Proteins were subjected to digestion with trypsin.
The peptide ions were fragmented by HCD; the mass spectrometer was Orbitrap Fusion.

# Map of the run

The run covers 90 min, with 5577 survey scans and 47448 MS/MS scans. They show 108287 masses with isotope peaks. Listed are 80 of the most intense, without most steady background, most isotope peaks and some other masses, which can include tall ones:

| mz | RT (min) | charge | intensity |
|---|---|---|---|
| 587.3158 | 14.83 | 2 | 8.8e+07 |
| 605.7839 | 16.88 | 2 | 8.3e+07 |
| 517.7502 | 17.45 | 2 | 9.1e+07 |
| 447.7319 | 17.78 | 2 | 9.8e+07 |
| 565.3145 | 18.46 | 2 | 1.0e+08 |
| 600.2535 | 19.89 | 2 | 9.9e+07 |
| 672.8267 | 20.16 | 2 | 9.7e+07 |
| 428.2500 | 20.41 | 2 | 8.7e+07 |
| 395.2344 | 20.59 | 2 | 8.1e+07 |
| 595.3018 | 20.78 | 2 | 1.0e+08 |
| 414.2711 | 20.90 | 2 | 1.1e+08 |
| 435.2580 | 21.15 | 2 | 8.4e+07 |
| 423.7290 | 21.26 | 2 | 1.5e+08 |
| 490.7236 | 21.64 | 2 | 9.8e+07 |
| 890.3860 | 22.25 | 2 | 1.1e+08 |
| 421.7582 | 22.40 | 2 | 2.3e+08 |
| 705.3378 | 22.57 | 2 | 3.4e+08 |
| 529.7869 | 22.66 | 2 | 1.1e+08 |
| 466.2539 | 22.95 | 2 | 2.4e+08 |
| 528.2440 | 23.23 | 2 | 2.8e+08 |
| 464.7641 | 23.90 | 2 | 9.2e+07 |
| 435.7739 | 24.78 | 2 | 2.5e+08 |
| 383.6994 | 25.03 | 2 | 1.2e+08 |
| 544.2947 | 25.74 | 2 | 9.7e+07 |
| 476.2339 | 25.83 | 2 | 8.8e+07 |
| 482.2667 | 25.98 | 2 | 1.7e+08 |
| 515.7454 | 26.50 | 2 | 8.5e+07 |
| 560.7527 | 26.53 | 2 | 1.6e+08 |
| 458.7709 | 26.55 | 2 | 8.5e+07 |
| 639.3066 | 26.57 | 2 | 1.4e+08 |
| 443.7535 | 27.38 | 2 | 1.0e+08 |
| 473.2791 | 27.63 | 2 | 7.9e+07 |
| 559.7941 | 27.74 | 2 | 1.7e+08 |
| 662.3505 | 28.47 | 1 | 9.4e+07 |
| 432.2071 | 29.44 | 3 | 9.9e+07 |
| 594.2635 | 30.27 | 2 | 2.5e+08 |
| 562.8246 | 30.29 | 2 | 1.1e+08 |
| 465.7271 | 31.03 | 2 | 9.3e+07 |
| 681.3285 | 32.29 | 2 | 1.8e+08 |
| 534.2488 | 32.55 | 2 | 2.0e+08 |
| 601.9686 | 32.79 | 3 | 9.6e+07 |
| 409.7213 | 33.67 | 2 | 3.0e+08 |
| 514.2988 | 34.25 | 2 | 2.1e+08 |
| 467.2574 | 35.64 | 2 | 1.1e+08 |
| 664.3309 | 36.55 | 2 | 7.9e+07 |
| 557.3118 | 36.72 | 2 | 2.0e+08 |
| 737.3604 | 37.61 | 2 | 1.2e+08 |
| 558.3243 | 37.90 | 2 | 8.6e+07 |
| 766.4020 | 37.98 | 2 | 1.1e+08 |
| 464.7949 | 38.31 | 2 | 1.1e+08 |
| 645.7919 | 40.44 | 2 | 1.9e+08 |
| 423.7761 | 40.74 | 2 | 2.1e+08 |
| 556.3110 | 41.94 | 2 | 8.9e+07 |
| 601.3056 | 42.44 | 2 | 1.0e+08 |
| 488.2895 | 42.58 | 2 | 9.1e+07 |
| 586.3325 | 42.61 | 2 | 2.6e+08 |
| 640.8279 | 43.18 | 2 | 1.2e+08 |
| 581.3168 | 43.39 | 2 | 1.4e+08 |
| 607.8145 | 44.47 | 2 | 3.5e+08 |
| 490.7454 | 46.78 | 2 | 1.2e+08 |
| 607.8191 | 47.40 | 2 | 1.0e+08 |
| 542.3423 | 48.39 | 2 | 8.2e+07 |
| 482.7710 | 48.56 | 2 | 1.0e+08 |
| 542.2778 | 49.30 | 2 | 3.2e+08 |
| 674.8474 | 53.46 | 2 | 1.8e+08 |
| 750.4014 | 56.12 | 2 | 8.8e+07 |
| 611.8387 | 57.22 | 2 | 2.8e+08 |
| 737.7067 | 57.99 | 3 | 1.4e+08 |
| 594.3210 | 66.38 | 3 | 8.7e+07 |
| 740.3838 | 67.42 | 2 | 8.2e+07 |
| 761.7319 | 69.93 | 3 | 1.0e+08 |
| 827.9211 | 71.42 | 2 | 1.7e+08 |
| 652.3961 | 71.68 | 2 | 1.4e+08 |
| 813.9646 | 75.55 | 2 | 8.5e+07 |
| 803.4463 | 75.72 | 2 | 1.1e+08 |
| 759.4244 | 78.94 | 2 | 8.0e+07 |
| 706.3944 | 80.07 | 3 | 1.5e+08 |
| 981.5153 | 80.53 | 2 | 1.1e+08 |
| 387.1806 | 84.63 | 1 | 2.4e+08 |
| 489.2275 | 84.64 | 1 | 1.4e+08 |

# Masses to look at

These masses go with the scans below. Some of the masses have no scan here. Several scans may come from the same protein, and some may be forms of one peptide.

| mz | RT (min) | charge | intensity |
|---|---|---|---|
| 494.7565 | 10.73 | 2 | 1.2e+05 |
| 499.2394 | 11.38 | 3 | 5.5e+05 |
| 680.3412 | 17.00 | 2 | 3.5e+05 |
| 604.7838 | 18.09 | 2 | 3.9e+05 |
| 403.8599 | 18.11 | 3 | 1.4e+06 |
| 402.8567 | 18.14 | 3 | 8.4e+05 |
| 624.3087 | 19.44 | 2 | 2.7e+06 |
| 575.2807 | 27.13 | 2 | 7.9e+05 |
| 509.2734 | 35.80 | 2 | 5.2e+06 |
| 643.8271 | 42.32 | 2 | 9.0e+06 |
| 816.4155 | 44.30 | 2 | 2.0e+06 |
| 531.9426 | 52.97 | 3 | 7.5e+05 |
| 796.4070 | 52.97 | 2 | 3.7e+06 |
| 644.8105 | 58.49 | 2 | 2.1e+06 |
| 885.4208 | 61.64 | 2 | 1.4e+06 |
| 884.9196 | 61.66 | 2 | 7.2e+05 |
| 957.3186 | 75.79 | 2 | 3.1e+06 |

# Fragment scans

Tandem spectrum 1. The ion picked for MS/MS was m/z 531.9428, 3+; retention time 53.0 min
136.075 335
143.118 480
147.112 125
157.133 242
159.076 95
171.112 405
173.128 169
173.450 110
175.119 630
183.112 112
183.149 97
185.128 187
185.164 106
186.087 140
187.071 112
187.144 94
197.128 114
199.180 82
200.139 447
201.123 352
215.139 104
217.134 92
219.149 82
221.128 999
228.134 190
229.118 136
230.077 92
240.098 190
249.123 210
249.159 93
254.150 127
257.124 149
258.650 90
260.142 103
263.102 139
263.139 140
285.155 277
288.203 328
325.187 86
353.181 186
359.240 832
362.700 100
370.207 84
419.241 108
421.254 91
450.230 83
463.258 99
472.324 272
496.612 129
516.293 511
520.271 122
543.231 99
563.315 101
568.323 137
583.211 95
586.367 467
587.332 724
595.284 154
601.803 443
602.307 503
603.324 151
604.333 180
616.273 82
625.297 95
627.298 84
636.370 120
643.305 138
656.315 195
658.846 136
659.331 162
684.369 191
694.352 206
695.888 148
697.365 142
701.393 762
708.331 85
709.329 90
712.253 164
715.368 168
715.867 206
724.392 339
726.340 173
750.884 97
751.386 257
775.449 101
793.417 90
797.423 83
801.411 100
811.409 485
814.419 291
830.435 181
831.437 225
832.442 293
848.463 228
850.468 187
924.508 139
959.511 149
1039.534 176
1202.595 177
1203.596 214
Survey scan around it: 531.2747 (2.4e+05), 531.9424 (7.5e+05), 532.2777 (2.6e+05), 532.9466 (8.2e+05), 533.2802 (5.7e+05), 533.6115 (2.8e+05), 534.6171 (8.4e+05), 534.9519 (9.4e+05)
What each peak is: y1+ +R = 175.119, y2+ +I = 288.203, y3+ +A = 359.240, y4+ +L = 472.324, y5+ +N = 586.367, y6+ +D = 701.393, y7+ +F = 848.463, b2+ +QQ = 257.124, b3+ +L = 370.207, b6+ +SGE = 643.305, y6-NH3+ = 684.369, y7-NH3+ = 831.437, b2-NH3+ = 240.098, b3-NH3+ = 353.181, b6-H2O+ = 625.297, b7-H2O+ = 726.340, y7-NH3+ isotope = 832.442
ID: QQLSGETFDNLAIR with an M+2 precursor, 99%

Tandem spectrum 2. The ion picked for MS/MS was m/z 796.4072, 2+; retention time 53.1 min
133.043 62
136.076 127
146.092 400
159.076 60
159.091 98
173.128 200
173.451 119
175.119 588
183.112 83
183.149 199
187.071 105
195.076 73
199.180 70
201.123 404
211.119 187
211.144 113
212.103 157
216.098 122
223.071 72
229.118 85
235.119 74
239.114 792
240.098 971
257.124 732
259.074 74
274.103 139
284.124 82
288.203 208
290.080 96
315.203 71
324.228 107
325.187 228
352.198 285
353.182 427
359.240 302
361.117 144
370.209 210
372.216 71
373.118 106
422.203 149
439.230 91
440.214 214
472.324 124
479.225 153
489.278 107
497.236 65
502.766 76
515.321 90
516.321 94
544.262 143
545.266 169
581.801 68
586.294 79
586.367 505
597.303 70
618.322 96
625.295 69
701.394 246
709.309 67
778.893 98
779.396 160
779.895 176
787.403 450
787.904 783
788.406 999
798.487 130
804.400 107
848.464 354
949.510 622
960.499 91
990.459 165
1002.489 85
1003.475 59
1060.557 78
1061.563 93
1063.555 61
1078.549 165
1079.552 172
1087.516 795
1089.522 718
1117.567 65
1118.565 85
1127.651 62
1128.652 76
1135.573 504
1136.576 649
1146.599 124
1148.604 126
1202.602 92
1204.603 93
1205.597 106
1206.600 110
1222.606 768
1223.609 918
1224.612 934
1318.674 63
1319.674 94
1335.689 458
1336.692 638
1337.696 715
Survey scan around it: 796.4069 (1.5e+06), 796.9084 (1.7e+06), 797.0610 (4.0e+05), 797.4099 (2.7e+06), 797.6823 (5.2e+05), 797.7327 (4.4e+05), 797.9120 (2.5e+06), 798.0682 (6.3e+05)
What each peak is: y1+ +R = 175.119, y2+ +I = 288.203, y3+ +A = 359.240, y4+ +L = 472.324, y5+ +N = 586.367, y6+ +D = 701.394, y7+ +F = 848.464, y8+ +T = 949.510, y9+ +E = 1078.549, y10+ +G = 1135.573, y11+ +S = 1222.606, y12+ +L = 1335.689, b2+ +QQ = 257.124, b3+ +L = 370.209, y10-H2O+ = 1117.567, y11-H2O+ = 1204.603, y12-NH3+ = 1318.674, b2-H2O+ = 239.114, b2-NH3+ = 240.098, b3-H2O+ = 352.198, b3-NH3+ = 353.182, b4-H2O+ = 439.230, b4-NH3+ = 440.214, b5-NH3+ = 497.236, b6-H2O+ = 625.295, parent-H2O++ = 787.403, internal GE-CO = 159.076, internal LS-CO = 173.128, internal LS-H2O = 183.112, internal GE = 187.071, internal LS = 201.123, internal SGE = 274.103, parent-H2O++ isotope = 787.904, parent-H2O++ 2nd isotope = 788.406, y9+ isotope = 1079.552, y10-H2O+ isotope = 1118.565, y10+ isotope = 1136.576, y11-H2O+ isotope = 1205.597, y11-H2O+ 2nd isotope = 1206.600, y11+ isotope = 1223.609, y11+ 2nd isotope = 1224.612, y12-NH3+ isotope = 1319.674, y12+ isotope = 1336.692, y12+ 2nd isotope = 1337.696
ID: QQLSGETFDNLAIR, 99%

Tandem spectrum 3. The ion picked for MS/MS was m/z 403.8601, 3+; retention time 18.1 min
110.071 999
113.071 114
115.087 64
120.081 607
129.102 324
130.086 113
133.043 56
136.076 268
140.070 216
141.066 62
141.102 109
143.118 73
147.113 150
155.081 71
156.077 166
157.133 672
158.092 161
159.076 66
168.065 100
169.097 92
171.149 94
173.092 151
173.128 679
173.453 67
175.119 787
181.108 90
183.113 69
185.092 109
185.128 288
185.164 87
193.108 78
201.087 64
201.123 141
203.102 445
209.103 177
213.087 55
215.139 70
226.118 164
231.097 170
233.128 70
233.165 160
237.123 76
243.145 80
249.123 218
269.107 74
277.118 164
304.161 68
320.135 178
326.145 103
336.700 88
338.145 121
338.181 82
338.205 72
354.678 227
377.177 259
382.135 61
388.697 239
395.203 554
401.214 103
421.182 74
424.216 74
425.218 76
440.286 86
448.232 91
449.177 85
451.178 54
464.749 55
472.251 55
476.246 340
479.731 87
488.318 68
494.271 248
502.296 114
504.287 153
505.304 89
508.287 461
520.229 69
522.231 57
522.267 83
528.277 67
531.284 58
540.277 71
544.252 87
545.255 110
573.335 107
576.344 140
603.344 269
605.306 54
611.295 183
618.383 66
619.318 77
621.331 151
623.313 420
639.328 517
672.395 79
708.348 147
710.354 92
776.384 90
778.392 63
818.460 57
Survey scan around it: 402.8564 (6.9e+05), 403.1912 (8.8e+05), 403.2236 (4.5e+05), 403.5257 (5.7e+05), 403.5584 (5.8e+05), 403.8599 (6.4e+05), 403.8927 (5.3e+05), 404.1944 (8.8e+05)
What each peak is: y1+ +R = 175.119, y2+ +Y = 338.181, y3+ +G = 395.203, y4+ +L = 508.287, y5+ +M = 639.328, y6+ +H = 776.384, y6++ = 388.697, y7++ +A = 424.216, b2+ +TE = 231.097, y1-NH3+ = 158.092, y8-H2O++ = 479.731, y9-H2O++ = 544.252, b2-H2O+ = 213.087, a2+ = 203.102, internal EAH-H2O = 320.135, internal EAH = 338.145, imm(H) = 110.071, imm(Y) = 136.076
ID: TEEAHMLGYR with an M+3 precursor, 99%

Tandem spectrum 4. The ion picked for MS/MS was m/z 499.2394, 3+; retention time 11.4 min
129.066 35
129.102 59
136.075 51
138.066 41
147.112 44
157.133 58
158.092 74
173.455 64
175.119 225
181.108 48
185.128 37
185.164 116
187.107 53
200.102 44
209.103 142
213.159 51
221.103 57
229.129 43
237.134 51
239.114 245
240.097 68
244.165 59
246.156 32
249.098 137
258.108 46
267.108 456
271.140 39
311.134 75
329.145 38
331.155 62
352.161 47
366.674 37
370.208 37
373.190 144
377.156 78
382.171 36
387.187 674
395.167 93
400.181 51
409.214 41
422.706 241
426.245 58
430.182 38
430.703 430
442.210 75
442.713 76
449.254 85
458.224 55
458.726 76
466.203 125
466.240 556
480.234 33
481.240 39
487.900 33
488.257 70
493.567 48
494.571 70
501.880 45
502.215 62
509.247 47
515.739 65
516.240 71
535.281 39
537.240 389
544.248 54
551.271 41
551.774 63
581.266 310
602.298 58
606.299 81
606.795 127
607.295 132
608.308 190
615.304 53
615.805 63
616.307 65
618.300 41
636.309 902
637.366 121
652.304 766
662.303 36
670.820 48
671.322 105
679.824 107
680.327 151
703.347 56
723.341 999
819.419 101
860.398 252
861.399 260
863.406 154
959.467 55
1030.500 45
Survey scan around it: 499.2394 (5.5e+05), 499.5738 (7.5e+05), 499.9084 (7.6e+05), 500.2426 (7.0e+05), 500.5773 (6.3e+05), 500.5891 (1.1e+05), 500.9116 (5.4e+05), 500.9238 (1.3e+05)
What each peak is: y1+ +R = 175.119, y2+ +A = 246.156, y3+ +Y = 409.214, y4+ +G = 466.240, y5+ +D = 581.266, y6+ +A = 652.304, y7+ +A = 723.341, y8+ +H = 860.398, y8++ = 430.703, y9+ +V = 959.467, y9++ = 480.234, y10+ +A = 1030.500, y11++ +A = 551.271, y12++ +Q = 615.304, y13++ +E = 679.824, b2+ +HE = 267.108, b3+ +Q = 395.167, b4+ +A = 466.203, b5+ +A = 537.240, b6+ +V = 636.309, b7++ +H = 387.187, b8++ +A = 422.706, b9++ +A = 458.224, b10++ +D = 515.739, b11++ +G = 544.248, y1-NH3+ = 158.092, y2-NH3+ = 229.129, y12-H2O++ = 606.299, y12-NH3++ = 606.795, y13-H2O++ = 670.820, b2-H2O+ = 249.098, b3-H2O+ = 377.156, b6-H2O+ = 618.300, a2+ = 239.114, a5+ = 509.247, parent-NH3+++ = 493.567, internal HA-CO = 181.108, internal QA = 200.102, internal HA = 209.103, internal VH = 237.134, internal EQ-H2O = 240.097, internal EQ = 258.108, internal QAA = 271.140, internal EQA-H2O = 311.134, internal EQA = 329.145, internal QAAV = 370.208, internal EQAA = 400.181, imm(Y) = 136.075, b10++ isotope = 516.240, y12-NH3++ isotope = 607.295, y12++ isotope = 615.805, y12++ 2nd isotope = 616.307, y13++ isotope = 680.327, y8+ isotope = 861.399
ID: HEQAAVHAADGYAR, 99%

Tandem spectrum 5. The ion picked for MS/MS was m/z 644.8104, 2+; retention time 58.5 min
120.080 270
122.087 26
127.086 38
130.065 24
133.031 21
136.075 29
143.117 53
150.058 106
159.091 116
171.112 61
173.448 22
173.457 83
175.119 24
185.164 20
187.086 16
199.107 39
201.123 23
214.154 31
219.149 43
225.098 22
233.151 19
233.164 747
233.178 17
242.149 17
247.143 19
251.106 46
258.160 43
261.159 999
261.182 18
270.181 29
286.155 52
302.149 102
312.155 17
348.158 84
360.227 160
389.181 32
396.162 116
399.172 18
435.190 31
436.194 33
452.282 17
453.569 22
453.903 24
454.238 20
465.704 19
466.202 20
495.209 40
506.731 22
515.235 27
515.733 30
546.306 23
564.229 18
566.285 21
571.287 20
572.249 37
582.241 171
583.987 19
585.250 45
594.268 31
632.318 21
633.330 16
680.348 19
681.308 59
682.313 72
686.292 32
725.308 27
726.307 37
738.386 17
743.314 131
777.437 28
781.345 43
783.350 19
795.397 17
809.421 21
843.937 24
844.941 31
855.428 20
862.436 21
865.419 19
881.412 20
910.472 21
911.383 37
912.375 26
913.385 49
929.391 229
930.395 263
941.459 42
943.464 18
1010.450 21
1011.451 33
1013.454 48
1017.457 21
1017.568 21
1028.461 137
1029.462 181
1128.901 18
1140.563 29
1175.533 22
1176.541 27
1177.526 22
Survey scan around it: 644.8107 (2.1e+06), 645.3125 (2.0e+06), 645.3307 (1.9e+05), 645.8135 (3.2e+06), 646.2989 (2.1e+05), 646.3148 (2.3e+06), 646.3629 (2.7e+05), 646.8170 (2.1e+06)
What each peak is: y1+ +M = 150.058, y2+ +T = 251.106, y3+ +P = 348.158, y4+ +S = 435.190, y5+ +H = 572.249, y6+ +N = 686.292, y7+ +G = 743.314, y8+ +W = 929.391, y9+ +V = 1028.461, y10+ +F = 1175.533, b2+ +LF = 261.159, b3+ +V = 360.227, b4+ +W = 546.306, b8+ = 941.459, y7-H2O+ = 725.308, y8-H2O+ = 911.383, y9-H2O+ = 1010.450, a2+ = 233.164, internal PT-CO = 171.112, internal PT = 199.107, internal FV-CO = 219.149, internal HS = 225.098, internal FV = 247.143, internal VW-CO = 258.160, internal VW = 286.155, internal GNHS = 396.162, internal NHSP = 436.194, internal WGNH = 495.209, imm(F) = 120.080, imm(W) = 159.091, y8+ isotope = 930.395, y10+ isotope = 1176.541
ID: LFVWGNHSPTM, 99%

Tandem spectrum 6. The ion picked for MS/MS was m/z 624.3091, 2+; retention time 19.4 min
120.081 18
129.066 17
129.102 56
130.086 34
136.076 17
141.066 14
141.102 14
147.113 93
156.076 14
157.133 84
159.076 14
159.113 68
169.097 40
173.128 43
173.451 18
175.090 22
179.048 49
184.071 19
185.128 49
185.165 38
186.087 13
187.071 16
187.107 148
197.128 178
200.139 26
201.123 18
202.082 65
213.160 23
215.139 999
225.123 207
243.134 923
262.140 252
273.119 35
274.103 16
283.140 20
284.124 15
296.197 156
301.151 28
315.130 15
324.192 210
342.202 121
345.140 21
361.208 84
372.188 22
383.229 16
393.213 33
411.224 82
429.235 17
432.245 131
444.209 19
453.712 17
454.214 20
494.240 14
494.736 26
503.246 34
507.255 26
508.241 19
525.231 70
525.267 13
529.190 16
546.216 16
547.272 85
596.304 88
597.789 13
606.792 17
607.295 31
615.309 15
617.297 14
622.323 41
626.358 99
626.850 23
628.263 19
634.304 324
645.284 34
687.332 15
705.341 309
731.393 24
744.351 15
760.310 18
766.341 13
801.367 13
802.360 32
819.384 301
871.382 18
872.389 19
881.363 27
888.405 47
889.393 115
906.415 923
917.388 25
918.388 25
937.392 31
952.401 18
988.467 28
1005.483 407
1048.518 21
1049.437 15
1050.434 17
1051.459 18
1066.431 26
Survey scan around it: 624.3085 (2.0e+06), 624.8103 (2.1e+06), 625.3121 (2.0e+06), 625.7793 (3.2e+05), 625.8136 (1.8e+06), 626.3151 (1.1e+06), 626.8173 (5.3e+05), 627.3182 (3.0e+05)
What each peak is: y1+ +K = 147.113, y2+ +D = 262.140, y3+ +V = 361.208, y4+ +A = 432.245, y5+ +D = 547.272, y6+ +S = 634.304, y7+ +A = 705.341, y8+ +N = 819.384, y9+ +S = 906.415, y9++ = 453.712, y10+ +V = 1005.483, y10++ = 503.246, b2+ +EL = 243.134, b3+ +V = 342.202, b4+ +S = 429.235, y1-H2O+ = 129.102, y1-NH3+ = 130.086, y7-H2O+ = 687.332, y8-H2O+ = 801.367, y8-NH3+ = 802.360, y9-H2O+ = 888.405, y9-NH3+ = 889.393, y10-H2O++ = 494.240, y10-NH3++ = 494.736, b2-H2O+ = 225.123, b3-H2O+ = 324.192, b4-H2O+ = 411.224, b5-H2O+ = 525.267, b6-H2O+ = 596.304, a2+ = 215.139, parent-H2O++ = 615.309, internal AS-H2O = 141.066, internal AS = 159.076, internal VS-CO = 159.113, internal VS-H2O = 169.097, internal SN-H2O = 184.071, internal LV-CO = 185.165, internal NA = 186.087, internal DA = 187.071, internal VS = 187.107, internal SN = 202.082, internal LV = 213.160, internal SNA = 273.119, internal ASD = 274.103, internal VSN-H2O = 283.140, internal VSN = 301.151, internal ASDA = 345.140, internal VSNA = 372.188, y9++ isotope = 454.214
ID: ELVSNASDAVDK, 99%

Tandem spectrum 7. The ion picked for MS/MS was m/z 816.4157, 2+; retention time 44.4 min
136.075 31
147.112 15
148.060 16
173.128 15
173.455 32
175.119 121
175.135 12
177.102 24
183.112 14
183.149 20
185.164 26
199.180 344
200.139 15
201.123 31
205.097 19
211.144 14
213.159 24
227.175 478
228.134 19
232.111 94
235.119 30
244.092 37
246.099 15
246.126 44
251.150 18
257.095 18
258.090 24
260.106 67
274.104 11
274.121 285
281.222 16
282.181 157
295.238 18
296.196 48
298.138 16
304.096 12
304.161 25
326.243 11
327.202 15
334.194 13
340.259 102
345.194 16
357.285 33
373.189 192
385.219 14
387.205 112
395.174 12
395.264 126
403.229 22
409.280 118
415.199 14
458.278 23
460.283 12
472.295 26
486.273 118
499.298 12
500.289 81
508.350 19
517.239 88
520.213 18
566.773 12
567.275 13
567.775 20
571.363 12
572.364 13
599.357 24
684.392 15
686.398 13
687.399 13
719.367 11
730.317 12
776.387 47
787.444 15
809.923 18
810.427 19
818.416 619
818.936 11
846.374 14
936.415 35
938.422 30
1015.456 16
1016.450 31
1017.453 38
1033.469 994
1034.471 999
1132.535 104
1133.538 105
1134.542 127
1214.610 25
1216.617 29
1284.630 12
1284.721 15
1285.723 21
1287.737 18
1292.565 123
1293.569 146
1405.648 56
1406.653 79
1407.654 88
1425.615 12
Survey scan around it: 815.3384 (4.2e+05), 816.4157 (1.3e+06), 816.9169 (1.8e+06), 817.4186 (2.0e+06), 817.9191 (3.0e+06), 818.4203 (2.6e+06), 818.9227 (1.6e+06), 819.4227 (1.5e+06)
What each peak is: y1+ +R = 175.119, y2+ +E = 304.161, y3+ +V = 403.229, y6+ +STQ = 719.367, y7+ +G = 776.387, y8+ +C[Carbamidomethyl] = 936.415, y9+ +P = 1033.469, y9++ = 517.239, y10+ +V = 1132.535, y10++ = 566.773, y11+ +C[Carbamidomethyl] = 1292.565, y12+ +I = 1405.648, b2+ +II = 227.175, b3+ +I = 340.259, b4+ +C[Carbamidomethyl] = 500.289, b5+ +V = 599.357, y3-H2O+ = 385.219, y9-H2O+ = 1015.456, y9-NH3+ = 1016.450, a2+ = 199.180, a4+ = 472.295, a5+ = 571.363, internal IC[Carbamidomethyl]V = 373.189, internal IIC[Carbamidomethyl] = 387.205, internal IIC[Carbamidomethyl]V = 486.273, y10++ isotope = 567.275, y9-NH3+ isotope = 1017.453, y9+ isotope = 1034.471, y10+ isotope = 1133.538, y10+ 2nd isotope = 1134.542, y11+ isotope = 1293.569, y12+ isotope = 1406.653, y12+ 2nd isotope = 1407.654
ID: IIIC[Carbamidomethyl]VPC[Carbamidomethyl]GSTQVER, 99%

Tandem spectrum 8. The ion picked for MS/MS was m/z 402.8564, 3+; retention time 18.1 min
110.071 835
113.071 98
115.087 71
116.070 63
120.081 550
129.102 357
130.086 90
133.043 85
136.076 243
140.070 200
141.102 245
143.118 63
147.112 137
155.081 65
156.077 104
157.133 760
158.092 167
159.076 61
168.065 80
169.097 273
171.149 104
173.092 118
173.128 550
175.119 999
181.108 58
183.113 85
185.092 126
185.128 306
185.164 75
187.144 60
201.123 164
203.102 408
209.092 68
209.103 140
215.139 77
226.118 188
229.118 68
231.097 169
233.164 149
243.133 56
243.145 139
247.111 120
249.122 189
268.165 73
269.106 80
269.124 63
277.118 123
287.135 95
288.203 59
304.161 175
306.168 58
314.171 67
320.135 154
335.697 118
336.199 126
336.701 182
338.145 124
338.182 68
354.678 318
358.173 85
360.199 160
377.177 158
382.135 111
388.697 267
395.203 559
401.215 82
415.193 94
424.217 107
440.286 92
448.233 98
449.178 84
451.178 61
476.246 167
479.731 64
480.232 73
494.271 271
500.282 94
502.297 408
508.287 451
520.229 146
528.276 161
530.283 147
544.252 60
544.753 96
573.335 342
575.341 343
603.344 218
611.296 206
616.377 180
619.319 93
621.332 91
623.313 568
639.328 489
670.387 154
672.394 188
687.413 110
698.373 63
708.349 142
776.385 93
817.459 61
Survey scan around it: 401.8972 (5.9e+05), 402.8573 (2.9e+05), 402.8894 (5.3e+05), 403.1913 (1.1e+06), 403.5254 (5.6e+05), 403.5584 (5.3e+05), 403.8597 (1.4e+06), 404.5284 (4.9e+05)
What each peak is: y1+ +R = 175.119, y2+ +Y = 338.182, y3+ +G = 395.203, y4+ +L = 508.287, y5+ +M = 639.328, y6+ +H = 776.385, y6++ = 388.697, y7++ +A = 424.217, b2+ +TE = 231.097, y1-NH3+ = 158.092, y8-H2O++ = 479.731, y9-H2O++ = 544.252, a2+ = 203.102, internal EAH-H2O = 320.135, internal EAH = 338.145, imm(H) = 110.071, imm(Y) = 136.076, y8-H2O++ isotope = 480.232
ID: TEEAHMLGYR, 99%

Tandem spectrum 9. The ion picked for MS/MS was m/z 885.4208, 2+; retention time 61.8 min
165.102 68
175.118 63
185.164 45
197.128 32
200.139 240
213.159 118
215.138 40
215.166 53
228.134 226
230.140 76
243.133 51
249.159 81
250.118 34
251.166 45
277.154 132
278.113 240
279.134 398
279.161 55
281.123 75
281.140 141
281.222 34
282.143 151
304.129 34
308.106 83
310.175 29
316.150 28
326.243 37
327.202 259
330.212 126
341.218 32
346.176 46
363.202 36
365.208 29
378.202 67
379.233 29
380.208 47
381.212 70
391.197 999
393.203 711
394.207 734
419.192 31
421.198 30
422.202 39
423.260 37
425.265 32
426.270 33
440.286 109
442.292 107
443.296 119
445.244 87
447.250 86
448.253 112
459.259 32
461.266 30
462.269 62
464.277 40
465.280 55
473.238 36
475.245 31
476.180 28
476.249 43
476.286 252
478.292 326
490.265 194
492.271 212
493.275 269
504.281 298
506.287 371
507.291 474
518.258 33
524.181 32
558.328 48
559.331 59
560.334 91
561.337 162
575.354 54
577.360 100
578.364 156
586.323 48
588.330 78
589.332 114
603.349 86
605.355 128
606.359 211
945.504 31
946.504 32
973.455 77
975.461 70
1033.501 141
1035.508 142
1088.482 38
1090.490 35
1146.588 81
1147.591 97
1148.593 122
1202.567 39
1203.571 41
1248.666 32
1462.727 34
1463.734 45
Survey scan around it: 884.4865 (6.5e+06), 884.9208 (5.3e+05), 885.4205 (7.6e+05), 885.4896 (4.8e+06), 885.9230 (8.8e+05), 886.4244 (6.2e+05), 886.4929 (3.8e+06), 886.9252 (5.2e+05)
What each peak is: y1+ +R = 175.118, y9+ = 1033.501, y10+ +I = 1146.588, b2+ +FC[Carbamidomethyl] = 308.106, b4+ +SE = 524.181, y10+ isotope = 1147.591, y10+ 2nd isotope = 1148.593
ID: FC[Carbamidomethyl]SEVIFPLNQSGDR with an M+1 precursor, 30%

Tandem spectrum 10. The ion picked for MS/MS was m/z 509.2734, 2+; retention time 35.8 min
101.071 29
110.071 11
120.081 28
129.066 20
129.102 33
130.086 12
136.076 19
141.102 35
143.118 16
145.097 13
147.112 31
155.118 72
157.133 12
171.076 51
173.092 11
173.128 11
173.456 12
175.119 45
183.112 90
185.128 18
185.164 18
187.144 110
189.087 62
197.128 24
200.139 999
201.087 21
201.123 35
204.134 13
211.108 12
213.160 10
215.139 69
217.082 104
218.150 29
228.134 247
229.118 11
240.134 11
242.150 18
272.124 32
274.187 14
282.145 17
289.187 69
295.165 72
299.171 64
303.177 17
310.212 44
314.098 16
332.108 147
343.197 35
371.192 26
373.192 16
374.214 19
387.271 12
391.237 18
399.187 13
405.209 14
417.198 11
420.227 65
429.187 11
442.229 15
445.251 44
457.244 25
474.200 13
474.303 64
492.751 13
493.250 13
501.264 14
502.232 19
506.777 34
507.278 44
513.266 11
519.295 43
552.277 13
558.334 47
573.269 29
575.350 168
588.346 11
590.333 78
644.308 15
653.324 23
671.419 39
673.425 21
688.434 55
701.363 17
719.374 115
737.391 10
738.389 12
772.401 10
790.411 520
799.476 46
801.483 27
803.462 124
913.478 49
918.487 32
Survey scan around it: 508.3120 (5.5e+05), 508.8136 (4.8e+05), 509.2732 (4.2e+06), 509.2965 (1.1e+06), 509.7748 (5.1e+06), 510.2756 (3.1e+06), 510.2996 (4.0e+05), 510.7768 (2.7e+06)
What each peak is: y1+ +K = 147.112, y2+ +A = 218.150, y3+ +A = 289.187, y4+ +M = 420.227, y5+ +V = 519.295, y6+ +A = 590.333, y7+ +E = 719.374, y8+ +A = 790.411, b2+ +NI = 228.134, b3+ +A = 299.171, y1-H2O+ = 129.102, y1-NH3+ = 130.086, y2-NH3+ = 201.123, y7-H2O+ = 701.363, y8-H2O+ = 772.401, b2-NH3+ = 211.108, b3-NH3+ = 282.145, a2+ = 200.139, internal IA-CO = 157.133, internal AE-CO = 173.092, internal IA = 185.128, internal AE = 201.087, internal AEA = 272.124, internal AEAV = 371.192, internal AVMA = 373.192
ID: NIAEAVMAAK, 99%

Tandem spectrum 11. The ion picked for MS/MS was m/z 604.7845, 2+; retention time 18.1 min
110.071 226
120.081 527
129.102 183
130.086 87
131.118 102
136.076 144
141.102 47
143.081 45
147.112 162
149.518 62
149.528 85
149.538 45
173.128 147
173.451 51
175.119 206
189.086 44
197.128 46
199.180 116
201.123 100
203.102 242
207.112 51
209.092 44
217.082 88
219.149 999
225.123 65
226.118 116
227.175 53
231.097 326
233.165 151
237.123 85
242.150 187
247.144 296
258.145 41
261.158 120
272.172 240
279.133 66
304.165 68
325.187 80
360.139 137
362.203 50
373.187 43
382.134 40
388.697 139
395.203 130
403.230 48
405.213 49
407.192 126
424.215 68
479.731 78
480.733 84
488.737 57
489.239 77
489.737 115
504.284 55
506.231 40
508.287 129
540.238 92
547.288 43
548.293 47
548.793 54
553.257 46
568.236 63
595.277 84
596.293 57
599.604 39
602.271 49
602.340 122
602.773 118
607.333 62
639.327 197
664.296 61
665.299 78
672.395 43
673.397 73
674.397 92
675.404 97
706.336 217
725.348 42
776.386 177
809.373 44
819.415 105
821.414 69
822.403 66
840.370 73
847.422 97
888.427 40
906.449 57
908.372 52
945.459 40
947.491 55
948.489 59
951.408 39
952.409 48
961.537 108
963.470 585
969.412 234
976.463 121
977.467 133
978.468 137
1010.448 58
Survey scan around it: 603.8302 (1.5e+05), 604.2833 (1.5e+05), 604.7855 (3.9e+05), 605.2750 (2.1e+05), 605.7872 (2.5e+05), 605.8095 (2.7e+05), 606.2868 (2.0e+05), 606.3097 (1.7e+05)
What each peak is: y1+ +R = 175.119, y3+ +GY = 395.203, y4+ +L = 508.287, y5+ +M = 639.327, y6+ +H = 776.386, y6++ = 388.697, y7+ +A = 847.422, y7++ = 424.215, y8+ +E = 976.463, y8++ = 488.737, y9++ +E = 553.257, b2+ +TE = 231.097, b3+ +E = 360.139, b5+ +AH = 568.236, y8-H2O++ = 479.731, a2+ = 203.102, a5+ = 540.238, imm(H) = 110.071, imm(Y) = 136.076, y8++ isotope = 489.239, y8++ 2nd isotope = 489.737, y8+ isotope = 977.467, y8+ 2nd isotope = 978.468
ID: TEEAHMLGYR with an M+2 precursor, 99%

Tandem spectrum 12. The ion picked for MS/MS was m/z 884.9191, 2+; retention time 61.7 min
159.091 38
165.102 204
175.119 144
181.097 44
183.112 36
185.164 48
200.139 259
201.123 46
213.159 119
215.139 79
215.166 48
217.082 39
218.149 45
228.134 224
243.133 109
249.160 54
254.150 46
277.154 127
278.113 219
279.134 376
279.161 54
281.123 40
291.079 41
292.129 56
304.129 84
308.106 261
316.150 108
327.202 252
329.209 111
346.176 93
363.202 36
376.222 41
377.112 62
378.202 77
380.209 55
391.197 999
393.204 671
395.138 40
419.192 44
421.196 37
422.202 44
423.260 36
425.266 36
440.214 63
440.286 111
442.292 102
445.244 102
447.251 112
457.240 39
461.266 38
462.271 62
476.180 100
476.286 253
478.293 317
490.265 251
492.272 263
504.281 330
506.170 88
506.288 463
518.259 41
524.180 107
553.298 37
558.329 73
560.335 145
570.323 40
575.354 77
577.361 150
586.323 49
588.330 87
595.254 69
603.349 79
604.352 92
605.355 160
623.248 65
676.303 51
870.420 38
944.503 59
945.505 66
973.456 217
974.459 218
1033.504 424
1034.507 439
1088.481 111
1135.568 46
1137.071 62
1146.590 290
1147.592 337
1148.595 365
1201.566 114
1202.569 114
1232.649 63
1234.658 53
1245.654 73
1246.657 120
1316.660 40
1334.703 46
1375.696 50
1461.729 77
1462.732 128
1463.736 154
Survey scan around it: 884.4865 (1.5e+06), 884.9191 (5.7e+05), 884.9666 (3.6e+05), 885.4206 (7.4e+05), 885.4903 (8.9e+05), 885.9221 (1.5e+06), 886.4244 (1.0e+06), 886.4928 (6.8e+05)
What each peak is: y1+ +R = 175.119, y6+ = 676.303, y9+ +FPL = 1033.504, y10+ +I = 1146.590, y11+ +V = 1245.654, y13+ +SE = 1461.729, b2+ +FC[Carbamidomethyl] = 308.106, b3+ +S = 395.138, b4+ +E = 524.180, b5+ +V = 623.248, b4-H2O+ = 506.170, a5+ = 595.254, y9+ isotope = 1034.507, y10+ isotope = 1147.592, y10+ 2nd isotope = 1148.595, y13+ isotope = 1462.732, y13+ 2nd isotope = 1463.736
ID: FC[Carbamidomethyl]SEVIFPLNQSGDR, 90%

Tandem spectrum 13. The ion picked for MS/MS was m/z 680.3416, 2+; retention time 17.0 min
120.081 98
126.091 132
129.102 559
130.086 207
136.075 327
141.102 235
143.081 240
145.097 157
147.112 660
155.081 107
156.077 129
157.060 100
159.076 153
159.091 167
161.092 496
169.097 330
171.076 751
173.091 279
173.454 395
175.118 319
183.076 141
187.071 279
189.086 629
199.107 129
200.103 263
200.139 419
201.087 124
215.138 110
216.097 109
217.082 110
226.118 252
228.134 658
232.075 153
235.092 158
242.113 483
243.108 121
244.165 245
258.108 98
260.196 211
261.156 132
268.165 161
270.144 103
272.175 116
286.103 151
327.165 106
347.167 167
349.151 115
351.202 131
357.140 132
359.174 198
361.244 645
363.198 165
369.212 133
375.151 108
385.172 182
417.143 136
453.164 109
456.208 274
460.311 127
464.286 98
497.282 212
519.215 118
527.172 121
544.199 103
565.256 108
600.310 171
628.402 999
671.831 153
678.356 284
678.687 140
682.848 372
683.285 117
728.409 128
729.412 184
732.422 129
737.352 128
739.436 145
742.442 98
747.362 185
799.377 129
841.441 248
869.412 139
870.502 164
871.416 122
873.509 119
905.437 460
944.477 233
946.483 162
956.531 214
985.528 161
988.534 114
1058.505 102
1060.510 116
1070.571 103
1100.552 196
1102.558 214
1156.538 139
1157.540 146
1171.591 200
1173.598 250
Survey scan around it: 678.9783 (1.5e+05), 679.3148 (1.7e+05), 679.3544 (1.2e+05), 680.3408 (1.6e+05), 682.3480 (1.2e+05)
What each peak is: y1+ +K = 147.112, y2+ +I = 260.196, y3+ +T = 361.244, y4+ +V = 460.311, y6+ +PA = 628.402, y8+ +NQ = 870.502, y9+ +D = 985.528, y10+ +D = 1100.552, y11+ +A = 1171.591, b2+ +ST = 189.086, b4+ +AD = 375.151, y1-H2O+ = 129.102, y1-NH3+ = 130.086, y7-NH3+ = 739.436, b2-H2O+ = 171.076, b3-H2O+ = 242.113, b4-H2O+ = 357.140, a2+ = 161.092, parent-NH3++ = 671.831, internal PAV = 268.165, internal PAVT = 369.212
ID: STADDNQPAVTIK, 99%

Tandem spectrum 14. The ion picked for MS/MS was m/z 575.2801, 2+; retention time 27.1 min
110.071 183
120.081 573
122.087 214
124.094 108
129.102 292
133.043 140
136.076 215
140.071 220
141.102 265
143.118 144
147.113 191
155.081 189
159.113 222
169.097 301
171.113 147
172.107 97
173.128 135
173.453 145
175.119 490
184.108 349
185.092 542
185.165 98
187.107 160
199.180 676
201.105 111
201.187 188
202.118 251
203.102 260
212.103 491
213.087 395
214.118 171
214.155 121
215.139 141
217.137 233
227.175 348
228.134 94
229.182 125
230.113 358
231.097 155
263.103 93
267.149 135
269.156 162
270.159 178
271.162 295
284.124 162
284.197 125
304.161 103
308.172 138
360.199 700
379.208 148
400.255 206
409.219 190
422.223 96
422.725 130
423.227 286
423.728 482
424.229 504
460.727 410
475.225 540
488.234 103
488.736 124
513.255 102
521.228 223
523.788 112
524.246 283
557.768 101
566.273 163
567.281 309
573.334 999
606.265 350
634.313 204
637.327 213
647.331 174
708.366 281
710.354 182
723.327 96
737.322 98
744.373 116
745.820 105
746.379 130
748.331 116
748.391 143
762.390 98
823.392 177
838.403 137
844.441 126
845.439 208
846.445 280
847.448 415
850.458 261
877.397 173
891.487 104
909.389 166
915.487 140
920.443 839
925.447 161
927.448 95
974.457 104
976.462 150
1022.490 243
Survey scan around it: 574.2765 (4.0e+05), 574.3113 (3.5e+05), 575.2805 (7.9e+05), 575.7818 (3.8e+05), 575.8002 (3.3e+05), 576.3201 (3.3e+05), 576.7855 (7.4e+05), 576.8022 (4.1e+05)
What each peak is: y1+ +R = 175.119, y3+ +AY = 409.219, y4+ +D = 524.246, y5+ +L = 637.327, y6+ +A = 708.366, y7+ +D = 823.392, y8+ +P = 920.443, y8++ = 460.727, b2+ +QT = 230.113, b2-H2O+ = 212.103, b2-NH3+ = 213.087, b7-H2O+ = 723.327, a2+ = 202.118, parent-H2O++ = 566.273, internal PDA = 284.124, imm(Y) = 136.076
ID: QTPDALDAYR, 99%

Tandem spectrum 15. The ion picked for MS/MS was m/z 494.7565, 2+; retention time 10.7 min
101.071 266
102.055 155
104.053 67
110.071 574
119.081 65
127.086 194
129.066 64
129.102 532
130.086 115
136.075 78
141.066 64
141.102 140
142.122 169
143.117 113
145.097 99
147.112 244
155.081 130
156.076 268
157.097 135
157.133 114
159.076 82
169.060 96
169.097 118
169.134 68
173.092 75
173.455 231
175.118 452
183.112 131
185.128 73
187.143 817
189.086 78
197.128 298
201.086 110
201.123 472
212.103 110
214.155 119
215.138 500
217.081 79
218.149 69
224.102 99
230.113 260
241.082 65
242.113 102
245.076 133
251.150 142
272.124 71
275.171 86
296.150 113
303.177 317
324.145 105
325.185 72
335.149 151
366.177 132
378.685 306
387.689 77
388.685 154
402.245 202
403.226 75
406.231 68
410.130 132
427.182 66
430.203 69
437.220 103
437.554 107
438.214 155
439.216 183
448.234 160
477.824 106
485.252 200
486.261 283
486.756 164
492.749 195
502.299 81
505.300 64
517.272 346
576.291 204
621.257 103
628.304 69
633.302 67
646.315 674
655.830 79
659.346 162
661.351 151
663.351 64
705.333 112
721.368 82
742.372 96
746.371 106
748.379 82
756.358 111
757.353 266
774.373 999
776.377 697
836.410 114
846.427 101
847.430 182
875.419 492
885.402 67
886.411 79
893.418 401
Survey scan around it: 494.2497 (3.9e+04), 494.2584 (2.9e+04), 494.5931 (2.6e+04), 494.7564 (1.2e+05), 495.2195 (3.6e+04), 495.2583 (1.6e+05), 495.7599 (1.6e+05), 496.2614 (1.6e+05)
What each peak is: y1+ +R = 175.118, y2+ +Q = 303.177, y3+ +V = 402.245, y4+ +D = 517.272, y5+ +E = 646.315, y6+ +Q = 774.373, y6++ = 387.689, y7+ +T = 875.419, y7++ = 438.214, b2+ +IT = 215.138, y5-H2O+ = 628.304, y6-H2O+ = 756.358, y6-NH3+ = 757.353, y6-H2O++ = 378.685, b2-H2O+ = 197.128, b3-H2O+ = 325.185, a2+ = 187.143, imm(Q) = 101.071, imm(E) = 102.055
ID: ITQEDVQR, 99%

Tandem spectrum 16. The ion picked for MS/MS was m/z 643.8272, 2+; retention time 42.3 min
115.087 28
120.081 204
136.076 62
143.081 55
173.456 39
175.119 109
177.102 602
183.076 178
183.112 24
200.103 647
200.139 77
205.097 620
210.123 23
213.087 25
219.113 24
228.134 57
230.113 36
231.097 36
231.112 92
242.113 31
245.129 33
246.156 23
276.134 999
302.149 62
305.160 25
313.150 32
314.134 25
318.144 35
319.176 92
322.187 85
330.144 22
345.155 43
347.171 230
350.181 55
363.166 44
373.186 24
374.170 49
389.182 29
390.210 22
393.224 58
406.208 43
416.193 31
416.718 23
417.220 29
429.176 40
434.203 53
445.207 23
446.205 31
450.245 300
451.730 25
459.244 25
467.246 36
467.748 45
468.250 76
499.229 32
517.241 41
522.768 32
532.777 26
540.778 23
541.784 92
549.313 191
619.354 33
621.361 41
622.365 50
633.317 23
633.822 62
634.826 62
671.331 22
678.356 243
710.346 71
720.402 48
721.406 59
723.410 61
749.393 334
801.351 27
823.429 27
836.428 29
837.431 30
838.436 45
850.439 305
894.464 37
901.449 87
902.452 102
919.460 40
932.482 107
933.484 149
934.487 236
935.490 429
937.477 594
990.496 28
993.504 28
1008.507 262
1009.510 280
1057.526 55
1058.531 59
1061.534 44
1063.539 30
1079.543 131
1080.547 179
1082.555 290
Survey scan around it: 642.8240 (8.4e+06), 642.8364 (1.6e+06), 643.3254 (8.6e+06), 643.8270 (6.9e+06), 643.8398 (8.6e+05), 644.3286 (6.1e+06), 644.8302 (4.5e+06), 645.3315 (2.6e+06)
What each peak is: nothing assigned
ID: no peptide assigned

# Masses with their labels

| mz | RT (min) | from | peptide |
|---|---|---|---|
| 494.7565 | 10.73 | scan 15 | ITQEDVQR |
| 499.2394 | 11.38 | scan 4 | HEQAAVHAADGYAR |
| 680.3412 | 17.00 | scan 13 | STADDNQPAVTIK |
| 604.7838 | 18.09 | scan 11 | TEEAHMLGYR with an M+2 precursor |
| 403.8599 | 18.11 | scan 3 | TEEAHMLGYR with an M+3 precursor |
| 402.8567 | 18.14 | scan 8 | TEEAHMLGYR |
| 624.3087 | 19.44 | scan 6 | ELVSNASDAVDK |
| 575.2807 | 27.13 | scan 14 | QTPDALDAYR |
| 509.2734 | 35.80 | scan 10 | NIAEAVMAAK |
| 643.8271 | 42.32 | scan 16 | not assigned |
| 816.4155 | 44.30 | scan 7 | IIIC[Carbamidomethyl]VPC[Carbamidomethyl]GSTQVER |
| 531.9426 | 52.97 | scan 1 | QQLSGETFDNLAIR with an M+2 precursor |
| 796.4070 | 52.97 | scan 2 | QQLSGETFDNLAIR |
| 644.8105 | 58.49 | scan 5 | LFVWGNHSPTM |
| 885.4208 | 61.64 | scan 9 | FC[Carbamidomethyl]SEVIFPLNQSGDR with an M+1 precursor (only a guess) |
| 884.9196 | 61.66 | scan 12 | FC[Carbamidomethyl]SEVIFPLNQSGDR |
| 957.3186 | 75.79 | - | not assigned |